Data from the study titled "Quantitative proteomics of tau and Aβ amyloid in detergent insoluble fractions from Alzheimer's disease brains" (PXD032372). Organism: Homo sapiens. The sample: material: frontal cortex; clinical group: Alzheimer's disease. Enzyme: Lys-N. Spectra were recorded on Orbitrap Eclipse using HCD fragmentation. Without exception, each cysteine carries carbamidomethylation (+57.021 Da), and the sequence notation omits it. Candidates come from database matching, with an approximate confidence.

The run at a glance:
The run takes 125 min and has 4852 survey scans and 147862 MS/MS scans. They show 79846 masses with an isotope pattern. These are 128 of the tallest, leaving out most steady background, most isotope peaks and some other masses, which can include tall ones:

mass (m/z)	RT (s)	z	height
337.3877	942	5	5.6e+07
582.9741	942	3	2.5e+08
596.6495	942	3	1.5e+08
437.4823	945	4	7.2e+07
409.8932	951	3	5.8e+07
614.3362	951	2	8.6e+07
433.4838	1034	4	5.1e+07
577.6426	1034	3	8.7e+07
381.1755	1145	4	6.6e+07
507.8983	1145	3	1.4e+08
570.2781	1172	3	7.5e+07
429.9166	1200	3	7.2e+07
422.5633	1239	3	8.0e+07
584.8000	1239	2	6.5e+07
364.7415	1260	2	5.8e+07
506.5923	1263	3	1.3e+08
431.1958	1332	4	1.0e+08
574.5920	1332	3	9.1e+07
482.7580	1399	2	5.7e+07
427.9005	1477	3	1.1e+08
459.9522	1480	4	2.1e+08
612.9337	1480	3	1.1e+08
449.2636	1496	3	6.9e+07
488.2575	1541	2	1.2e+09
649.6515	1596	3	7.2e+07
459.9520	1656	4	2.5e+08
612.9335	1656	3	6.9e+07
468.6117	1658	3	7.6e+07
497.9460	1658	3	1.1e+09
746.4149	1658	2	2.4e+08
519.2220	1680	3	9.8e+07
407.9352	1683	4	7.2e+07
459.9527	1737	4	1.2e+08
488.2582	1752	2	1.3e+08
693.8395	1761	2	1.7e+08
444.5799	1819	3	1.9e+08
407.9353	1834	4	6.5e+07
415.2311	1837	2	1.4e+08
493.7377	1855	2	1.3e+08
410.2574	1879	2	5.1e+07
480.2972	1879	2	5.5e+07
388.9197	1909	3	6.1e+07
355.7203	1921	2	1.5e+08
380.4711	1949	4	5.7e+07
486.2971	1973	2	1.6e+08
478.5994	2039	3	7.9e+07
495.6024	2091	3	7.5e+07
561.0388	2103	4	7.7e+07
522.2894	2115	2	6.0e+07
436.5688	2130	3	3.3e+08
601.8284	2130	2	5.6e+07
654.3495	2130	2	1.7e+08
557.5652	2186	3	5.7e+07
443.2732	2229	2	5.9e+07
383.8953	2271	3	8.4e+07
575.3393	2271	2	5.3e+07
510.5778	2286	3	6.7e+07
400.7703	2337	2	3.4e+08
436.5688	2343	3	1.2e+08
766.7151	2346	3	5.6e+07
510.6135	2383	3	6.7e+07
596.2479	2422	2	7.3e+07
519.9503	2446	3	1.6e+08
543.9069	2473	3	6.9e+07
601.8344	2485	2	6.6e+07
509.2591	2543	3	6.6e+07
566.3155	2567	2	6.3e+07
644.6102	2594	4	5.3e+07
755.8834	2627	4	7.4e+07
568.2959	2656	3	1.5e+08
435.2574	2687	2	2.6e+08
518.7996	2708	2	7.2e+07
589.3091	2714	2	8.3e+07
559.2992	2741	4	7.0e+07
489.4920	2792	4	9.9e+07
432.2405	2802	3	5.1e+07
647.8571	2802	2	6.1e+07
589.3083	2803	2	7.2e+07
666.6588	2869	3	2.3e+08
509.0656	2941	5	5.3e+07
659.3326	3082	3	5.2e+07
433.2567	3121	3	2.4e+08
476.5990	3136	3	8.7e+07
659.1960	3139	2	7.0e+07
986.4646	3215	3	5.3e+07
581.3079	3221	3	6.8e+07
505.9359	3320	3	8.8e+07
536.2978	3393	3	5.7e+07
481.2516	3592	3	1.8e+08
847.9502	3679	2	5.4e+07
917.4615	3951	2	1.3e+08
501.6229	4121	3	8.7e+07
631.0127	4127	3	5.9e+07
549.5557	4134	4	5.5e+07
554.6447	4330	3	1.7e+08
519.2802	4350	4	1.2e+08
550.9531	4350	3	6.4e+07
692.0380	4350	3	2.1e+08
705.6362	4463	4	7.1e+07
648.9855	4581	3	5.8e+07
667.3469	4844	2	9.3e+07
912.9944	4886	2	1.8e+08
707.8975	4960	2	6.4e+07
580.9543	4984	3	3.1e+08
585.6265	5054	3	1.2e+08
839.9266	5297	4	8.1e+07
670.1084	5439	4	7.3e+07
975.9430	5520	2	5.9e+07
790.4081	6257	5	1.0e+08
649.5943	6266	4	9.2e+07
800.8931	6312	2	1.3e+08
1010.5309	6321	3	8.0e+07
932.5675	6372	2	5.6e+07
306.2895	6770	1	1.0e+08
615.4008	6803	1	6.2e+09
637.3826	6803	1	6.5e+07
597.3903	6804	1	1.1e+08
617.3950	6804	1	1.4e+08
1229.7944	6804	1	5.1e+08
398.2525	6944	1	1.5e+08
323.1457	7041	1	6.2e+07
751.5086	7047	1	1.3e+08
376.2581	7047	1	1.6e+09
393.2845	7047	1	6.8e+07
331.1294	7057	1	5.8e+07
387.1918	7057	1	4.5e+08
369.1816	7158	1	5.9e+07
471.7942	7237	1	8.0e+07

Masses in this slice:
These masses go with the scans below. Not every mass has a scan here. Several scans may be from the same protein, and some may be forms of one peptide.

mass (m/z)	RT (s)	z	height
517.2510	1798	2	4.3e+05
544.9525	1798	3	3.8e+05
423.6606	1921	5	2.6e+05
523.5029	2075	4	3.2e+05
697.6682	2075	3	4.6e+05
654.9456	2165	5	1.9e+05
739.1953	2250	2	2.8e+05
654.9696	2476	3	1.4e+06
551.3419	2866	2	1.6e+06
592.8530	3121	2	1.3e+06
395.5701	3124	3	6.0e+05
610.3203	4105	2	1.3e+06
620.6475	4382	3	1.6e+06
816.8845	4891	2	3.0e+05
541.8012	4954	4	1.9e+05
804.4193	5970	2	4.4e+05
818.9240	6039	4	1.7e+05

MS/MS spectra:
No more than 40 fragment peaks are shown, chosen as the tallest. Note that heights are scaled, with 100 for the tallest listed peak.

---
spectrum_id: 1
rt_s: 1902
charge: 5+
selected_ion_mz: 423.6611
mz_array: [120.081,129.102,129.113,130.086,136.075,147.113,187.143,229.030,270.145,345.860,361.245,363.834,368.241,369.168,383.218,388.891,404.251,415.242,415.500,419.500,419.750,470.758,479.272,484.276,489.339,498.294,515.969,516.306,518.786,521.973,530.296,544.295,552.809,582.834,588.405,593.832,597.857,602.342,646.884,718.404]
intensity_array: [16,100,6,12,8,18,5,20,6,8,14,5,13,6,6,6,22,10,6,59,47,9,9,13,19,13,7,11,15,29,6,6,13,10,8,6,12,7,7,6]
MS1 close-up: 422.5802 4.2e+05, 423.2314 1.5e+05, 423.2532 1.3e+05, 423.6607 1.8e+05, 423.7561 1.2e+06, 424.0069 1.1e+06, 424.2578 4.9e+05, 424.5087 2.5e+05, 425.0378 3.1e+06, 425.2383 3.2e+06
Putative peptide: KRGRPAATEVKIPKPRGRP
Probability correct: 60%
Close rivals: something else (confidence 40%)
Peak annotations:
  129.113 imm(R)
  404.251 y7(2+)
  419.750 b8(2+)
  484.276 b9(2+)
  597.857 b11(2+)

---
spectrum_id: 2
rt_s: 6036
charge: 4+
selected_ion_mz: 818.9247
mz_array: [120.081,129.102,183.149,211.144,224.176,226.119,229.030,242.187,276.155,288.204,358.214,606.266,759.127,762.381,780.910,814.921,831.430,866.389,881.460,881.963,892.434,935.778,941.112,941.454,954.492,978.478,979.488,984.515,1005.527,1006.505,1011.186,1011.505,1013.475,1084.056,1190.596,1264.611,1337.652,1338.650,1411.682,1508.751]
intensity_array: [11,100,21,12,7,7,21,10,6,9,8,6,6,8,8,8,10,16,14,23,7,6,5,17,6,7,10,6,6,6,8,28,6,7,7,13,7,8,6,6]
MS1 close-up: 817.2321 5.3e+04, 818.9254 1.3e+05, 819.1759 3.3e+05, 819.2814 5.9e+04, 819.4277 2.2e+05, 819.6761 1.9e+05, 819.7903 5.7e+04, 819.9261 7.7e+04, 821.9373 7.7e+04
Putative peptide: KLPIFFFGTHETAFLGPKDIFPYSENKE
Probability correct: 90%
Peak annotations:
  120.081 imm(F)
  224.176 b2-H2O
  242.187 b2
  276.155 y2
  358.214 int(PIF)
  606.266 y5
  762.381 y13(2+)
  866.389 y7
  892.434 y15(2+)
  941.112 y24(3+)
  941.454 y24(3+) 13C
  978.478 y17(2+)
  1011.186 y26(3+)
  1013.475 y8
  1190.596 y21(2+)
  1337.652 y23(2+)

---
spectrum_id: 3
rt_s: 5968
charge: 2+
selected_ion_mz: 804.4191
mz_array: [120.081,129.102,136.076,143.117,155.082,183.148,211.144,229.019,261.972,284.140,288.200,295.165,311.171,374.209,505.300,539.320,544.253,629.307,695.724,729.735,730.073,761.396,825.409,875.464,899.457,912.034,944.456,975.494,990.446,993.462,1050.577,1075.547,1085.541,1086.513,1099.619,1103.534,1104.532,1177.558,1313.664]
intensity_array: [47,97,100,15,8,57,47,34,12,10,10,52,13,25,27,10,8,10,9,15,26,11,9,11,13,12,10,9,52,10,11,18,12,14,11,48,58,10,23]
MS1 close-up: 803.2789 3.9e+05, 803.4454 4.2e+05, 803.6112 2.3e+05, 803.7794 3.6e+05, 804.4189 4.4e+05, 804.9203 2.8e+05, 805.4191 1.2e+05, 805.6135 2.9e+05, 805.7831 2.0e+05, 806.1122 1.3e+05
Putative peptide: KLFQEDNDIPLYL
Probability correct: 90%
Peak annotations:
  120.081 imm(F)
  136.076 imm(Y)
  183.148 int(IP-CO)
  211.144 int(IP)
  295.165 y2
  374.209 int(PLY)
  505.300 y4
  944.456 y8-H2O
  990.446 b8
  1085.541 b9-H2O
  1086.513 b9-NH3
  1103.534 b9
  1104.532 b9 13C
  1313.664 b11

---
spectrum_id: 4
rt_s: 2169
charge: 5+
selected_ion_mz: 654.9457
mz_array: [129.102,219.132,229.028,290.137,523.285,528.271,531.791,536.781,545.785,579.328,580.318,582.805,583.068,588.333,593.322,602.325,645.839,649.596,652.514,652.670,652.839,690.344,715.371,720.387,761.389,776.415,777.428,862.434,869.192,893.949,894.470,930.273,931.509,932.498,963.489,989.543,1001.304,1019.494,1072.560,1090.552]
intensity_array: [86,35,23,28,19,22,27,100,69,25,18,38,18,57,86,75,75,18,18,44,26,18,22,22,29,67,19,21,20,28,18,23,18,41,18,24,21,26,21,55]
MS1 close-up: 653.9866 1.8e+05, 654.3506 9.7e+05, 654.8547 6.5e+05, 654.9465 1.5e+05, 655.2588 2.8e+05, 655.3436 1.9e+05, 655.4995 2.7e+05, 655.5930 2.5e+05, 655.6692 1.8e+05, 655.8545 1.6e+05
Putative peptide: KRSGASGASAAPAASAAAALAPSATRTRRSASQAGS
Probability correct: 55%
Close rivals: something else (confidence 45%)
Peak annotations:
  580.318 b21(3+)
  715.371 b8
  720.387 y23(3+)
  776.415 y25(3+)
  894.470 y18(2+)

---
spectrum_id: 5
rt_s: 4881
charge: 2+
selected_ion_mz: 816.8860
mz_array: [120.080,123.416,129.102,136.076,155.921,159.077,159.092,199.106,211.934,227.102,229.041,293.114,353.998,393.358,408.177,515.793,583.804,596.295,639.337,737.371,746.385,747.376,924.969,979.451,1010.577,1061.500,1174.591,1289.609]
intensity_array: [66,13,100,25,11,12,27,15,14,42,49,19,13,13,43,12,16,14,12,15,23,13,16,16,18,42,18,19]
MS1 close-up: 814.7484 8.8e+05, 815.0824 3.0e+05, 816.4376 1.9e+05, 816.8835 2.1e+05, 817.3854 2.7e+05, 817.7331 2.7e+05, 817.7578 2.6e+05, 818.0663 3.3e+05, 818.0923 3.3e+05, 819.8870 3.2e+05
Putative peptide: KGFNEGLWEIDNNP
Probability correct: 90%
Peak annotations:
  120.080 imm(F)
  159.092 imm(W)
  746.385 b7
  1061.500 b9
  1174.591 b10
  1289.609 b11

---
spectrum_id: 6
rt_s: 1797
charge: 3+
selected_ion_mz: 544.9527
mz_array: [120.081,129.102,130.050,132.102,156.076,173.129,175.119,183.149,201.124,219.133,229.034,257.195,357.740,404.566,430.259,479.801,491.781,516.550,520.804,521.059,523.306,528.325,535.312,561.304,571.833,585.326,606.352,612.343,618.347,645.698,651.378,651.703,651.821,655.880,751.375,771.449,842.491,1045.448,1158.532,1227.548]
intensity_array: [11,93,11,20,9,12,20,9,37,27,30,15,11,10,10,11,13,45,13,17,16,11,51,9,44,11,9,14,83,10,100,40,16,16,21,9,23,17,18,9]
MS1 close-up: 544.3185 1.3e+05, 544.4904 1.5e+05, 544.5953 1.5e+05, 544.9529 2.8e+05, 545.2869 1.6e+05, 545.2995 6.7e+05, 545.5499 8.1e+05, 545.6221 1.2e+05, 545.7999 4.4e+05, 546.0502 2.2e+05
Putative peptide: KKPSSEERETEISL
Probability correct: 60%
Close rivals: something else (confidence 40%)
Peak annotations:
  129.102 b2(2+)
  132.102 y1
  201.124 y2-H2O
  219.133 y2
  257.195 b2
  751.375 b13(2+)

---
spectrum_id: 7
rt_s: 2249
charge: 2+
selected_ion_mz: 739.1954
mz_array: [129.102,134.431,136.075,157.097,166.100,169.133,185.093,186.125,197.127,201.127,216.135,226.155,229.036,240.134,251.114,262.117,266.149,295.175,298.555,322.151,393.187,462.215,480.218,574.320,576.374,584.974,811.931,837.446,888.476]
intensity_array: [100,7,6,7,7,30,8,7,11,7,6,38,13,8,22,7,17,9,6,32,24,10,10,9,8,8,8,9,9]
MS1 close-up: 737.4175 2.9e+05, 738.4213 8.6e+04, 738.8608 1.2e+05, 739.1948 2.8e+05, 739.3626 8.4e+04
Putative peptide: unidentified

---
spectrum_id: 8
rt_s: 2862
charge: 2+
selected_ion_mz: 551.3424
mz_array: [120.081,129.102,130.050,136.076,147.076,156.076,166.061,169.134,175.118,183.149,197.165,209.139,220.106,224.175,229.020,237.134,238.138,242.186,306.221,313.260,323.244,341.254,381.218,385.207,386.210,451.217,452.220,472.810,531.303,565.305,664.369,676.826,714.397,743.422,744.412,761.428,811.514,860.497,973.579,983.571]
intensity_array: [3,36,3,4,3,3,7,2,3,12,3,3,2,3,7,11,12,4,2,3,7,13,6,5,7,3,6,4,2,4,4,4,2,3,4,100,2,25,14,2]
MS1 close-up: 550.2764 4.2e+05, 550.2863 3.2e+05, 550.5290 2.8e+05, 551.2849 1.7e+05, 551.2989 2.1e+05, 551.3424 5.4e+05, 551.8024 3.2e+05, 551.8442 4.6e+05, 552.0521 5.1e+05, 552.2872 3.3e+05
Putative peptide: KLVPVGYGIR
Probability correct: 99%
Peak annotations:
  136.076 imm(Y)
  175.118 y1
  224.175 b2-H2O
  242.186 b2
  313.260 a3
  323.244 b3-H2O
  341.254 b3
  381.218 y7(2+)
  565.305 y5
  761.428 y7
  860.497 y8
  973.579 y9

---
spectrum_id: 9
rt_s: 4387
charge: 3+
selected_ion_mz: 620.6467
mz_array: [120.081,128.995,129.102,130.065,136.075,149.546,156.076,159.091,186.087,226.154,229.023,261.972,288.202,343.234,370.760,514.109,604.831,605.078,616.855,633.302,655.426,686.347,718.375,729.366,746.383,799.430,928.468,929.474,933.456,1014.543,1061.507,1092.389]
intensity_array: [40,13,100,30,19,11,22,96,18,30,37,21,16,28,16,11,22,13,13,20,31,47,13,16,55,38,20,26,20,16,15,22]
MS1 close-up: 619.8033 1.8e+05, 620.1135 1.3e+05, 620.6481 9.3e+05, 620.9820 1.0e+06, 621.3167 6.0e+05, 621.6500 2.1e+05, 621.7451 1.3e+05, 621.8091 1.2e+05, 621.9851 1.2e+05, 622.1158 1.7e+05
Putative peptide: KGFNEGLWEIDNNPKV
Probability correct: 90%
Peak annotations:
  120.081 imm(F)
  159.091 imm(W)
  226.154 int(PK)
  343.234 y3
  633.302 b6
  686.347 y6
  746.383 b7
  799.430 y7
  928.468 y8
  1061.507 b9

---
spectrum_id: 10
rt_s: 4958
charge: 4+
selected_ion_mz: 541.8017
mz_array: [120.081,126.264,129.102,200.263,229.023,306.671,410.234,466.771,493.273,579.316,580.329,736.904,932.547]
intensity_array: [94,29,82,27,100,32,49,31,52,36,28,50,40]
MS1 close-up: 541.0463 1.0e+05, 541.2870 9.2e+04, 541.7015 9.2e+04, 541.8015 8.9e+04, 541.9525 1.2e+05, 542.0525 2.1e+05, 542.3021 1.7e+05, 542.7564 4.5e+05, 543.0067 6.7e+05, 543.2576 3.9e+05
Putative peptide: VRAGAVGAHLPASGLDIFGDLK
Probability correct: 60%
Close rivals: something else (confidence 40%)
Peak annotations:
  120.081 b2-NH3(2+)
  129.102 y1-H2O
  410.234 b9(2+)
  466.771 b10(2+)
  579.316 y5
  736.904 b16(2+)
  932.547 b10

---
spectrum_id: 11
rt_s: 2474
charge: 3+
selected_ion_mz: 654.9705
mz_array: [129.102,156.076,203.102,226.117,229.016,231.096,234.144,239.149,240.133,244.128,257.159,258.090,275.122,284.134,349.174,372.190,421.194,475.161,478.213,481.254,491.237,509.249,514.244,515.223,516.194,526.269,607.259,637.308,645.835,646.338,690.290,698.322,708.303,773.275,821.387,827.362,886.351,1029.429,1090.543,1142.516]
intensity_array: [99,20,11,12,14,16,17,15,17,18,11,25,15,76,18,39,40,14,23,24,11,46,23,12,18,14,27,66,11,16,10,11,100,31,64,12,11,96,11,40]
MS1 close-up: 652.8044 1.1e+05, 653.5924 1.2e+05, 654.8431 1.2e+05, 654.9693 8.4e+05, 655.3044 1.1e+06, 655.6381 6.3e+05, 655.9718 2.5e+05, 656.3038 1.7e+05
Putative peptide: KQPCPSESDIITEEDKS
Probability correct: 99%
Peak annotations:
  226.117 int(QP)
  231.096 y4-NH3(2+)
  234.144 y2
  239.149 b2-H2O
  240.133 b2-NH3
  244.128 int(DK)
  257.159 b2
  258.090 int(PC)
  349.174 y3
  478.213 y4
  514.244 b4
  515.223 b9(2+)
  516.194 int(PSESD)
  607.259 y5
  690.290 y6-H2O
  698.322 b6
  708.303 y6
  821.387 y7
  827.362 b7
  1029.429 b9
  1142.516 b10

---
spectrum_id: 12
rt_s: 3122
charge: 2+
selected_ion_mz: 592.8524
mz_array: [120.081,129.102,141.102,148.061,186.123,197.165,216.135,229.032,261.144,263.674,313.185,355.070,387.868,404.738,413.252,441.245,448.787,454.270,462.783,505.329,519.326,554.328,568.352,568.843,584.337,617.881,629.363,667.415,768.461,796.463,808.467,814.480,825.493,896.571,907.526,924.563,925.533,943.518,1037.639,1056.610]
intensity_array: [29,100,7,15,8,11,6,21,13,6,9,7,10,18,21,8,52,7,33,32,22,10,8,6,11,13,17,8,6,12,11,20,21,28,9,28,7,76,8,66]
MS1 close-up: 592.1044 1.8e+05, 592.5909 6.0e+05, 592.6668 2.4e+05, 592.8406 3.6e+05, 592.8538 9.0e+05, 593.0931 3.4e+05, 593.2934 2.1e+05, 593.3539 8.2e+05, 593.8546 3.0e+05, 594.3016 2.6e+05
Putative peptide: KLEARLNVLE
Probability correct: 99%
Peak annotations:
  148.061 y1
  261.144 y2
  404.738 b7-NH3(2+)
  413.252 b7(2+)
  454.270 b8-NH3(2+)
  462.783 b8(2+)
  519.326 b9(2+)
  584.337 prec-NH3(2+)
  796.463 y7-H2O
  808.467 b7-NH3
  814.480 y7
  825.493 b7
  896.571 a8
  907.526 b8-NH3
  924.563 b8
  943.518 y8
  1037.639 b9
  1056.610 y9

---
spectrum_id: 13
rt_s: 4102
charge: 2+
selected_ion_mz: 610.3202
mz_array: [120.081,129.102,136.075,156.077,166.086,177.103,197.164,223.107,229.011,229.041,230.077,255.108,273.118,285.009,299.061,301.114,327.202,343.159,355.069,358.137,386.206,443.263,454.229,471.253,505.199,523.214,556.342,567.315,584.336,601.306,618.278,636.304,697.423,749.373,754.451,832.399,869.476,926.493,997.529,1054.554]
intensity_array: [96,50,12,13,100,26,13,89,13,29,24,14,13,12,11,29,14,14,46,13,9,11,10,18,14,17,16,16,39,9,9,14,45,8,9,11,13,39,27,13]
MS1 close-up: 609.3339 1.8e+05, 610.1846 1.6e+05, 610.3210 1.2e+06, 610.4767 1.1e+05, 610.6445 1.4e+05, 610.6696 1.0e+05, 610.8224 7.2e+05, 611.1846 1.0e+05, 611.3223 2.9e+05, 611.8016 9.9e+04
Putative peptide: KENVLIGDGAGF
Probability correct: 99%
Peak annotations:
  120.081 imm(F)
  166.086 y1
  223.107 y2
  230.077 int(GDG)
  301.114 int(GDGA)
  327.202 int(NVL)
  343.159 int(ENV)
  443.263 a4
  454.229 b4-NH3
  471.253 b4
  505.199 y6-H2O
  523.214 y6
  556.342 a5
  567.315 b5-NH3
  584.336 b5
  601.306 prec-H2O(2+)
  618.278 y7-H2O
  636.304 y7
  697.423 b6
  749.373 y8
  754.451 b7
  869.476 b8
  926.493 b9
  997.529 b10
  1054.554 b11

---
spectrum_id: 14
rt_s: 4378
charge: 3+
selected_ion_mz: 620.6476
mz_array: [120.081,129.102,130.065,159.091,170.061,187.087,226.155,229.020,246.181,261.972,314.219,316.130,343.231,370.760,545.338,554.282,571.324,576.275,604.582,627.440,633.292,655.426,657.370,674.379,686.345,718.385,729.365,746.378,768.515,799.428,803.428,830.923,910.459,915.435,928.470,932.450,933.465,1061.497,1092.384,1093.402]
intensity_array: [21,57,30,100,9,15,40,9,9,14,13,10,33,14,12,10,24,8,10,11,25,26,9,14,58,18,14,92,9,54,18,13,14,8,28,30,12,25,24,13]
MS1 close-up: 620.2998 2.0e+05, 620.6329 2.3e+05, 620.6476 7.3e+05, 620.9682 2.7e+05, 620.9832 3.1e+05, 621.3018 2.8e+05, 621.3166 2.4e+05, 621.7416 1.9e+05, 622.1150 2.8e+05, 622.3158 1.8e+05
Same precursor as scan 9 and at about the same time. Shared peaks include that scan's b6, b7, b9, y3, y6, y7 and y8.
Putative peptide: KGFNEGLWEIDNNPKV
Probability correct: 99%
Peak annotations:
  120.081 imm(F)
  159.091 imm(W)
  226.155 int(PK)
  246.181 y2
  316.130 int(WE)
  343.231 y3
  571.324 y5
  576.275 b5
  633.292 b6
  686.345 y6
  718.385 a7
  729.365 b7-NH3
  746.378 b7
  799.428 y7
  910.459 y8-H2O
  915.435 b8-NH3
  928.470 y8
  932.450 b8
  1061.497 b9

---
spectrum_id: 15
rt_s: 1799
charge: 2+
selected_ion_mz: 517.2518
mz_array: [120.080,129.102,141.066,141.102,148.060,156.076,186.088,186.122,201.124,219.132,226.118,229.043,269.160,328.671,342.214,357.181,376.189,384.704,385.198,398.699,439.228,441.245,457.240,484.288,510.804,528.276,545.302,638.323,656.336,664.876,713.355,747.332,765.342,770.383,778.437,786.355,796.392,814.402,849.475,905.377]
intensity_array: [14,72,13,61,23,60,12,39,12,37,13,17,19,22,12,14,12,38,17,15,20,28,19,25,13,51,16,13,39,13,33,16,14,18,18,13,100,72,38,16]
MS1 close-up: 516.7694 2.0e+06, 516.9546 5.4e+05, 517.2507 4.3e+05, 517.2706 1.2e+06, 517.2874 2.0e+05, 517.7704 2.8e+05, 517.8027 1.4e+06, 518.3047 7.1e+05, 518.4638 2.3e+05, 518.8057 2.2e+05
Putative peptide: KGTFTDDLH
Probability correct: 90%
Peak annotations:
  120.080 imm(F)
  156.076 y1
  186.122 b2
  269.160 y2
  747.332 y6
  765.342 b7

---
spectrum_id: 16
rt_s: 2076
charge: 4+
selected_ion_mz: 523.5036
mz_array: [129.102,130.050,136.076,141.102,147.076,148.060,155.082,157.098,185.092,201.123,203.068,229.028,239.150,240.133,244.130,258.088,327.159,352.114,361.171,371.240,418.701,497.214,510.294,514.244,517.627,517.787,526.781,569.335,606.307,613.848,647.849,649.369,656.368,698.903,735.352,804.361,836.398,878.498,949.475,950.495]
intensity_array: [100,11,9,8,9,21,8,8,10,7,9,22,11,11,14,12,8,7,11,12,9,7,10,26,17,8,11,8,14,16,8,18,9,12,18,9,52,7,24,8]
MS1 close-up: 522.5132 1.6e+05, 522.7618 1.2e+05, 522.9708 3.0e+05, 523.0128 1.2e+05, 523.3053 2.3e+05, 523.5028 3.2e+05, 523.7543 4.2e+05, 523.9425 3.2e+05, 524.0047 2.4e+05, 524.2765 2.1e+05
Relative to scan 11, the neutral mass is about 128.10 Da heavier. Shared peaks include that scan's b4. Moved by the same mass: scan 11's y4 to 606.307 (y5 here), y5 to 735.352 (y6 here), y6 to 836.398 (y7 here), y7 to 949.475 (y8 here).
Putative peptide: KQPCPSESDIITEEDKSK
Probability correct: 90%
Peak annotations:
  129.102 y1-H2O
  239.150 b2-H2O
  240.133 b2-NH3
  418.701 y7(2+)
  497.214 b4-NH3
  514.244 b4
  606.307 y5
  735.352 y6
  836.398 y7
  949.475 y8

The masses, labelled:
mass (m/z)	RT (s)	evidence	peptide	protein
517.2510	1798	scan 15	KGTFTDDLH	WNK2 (or a close relative)
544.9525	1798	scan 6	KKPSSEERETEISL (uncertain)	PSIP1, if the peptide is right
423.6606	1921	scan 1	KRGRPAATEVKIPKPRGRP (uncertain)	PSIP1, if the peptide is right
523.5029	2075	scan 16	KQPCPSESDIITEEDKSK	PSIP1
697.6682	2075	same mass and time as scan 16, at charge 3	KQPCPSESDIITEEDKSK	PSIP1
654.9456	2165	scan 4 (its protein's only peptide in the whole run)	KRSGASGASAAPAASAAAALAPSATRTRRSASQAGS (uncertain)	CENPV, if the peptide is right (rests on one peptide)
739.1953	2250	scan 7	unlabelled	-
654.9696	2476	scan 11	KQPCPSESDIITEEDKS	PSIP1
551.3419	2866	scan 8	KLVPVGYGIR	EEF1D
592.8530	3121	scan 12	KLEARLNVLE	EEF1D
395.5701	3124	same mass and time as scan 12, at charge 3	KLEARLNVLE	EEF1D
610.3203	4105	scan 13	KENVLIGDGAGF	ACADM
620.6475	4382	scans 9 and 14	KGFNEGLWEIDNNPKV	PSIP1
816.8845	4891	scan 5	KGFNEGLWEIDNNP	PSIP1
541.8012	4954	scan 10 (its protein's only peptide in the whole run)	VRAGAVGAHLPASGLDIFGDLK (uncertain)	SEC11C, if the peptide is right (rests on one peptide)
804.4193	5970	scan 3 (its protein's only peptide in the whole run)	KLFQEDNDIPLYL	COX7A1 (rests on one peptide)
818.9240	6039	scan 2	KLPIFFFGTHETAFLGPKDIFPYSENKE	PSIP1

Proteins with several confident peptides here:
- Scans 2, 5, 9, 11, 14 and 16: 5 peptides of PC4 and SFRS1-interacting protein (PSIP1, O75475). These scans cover residues 39-66, 75-90 and 201-218 of its 530 residues. Scans 1 and 6 may belong here too.
- Scans 8 and 12: 2 peptides of Elongation factor 1-delta (EEF1D, P29692). These scans cover residues 107-116 and 232-241 of its 281 residues.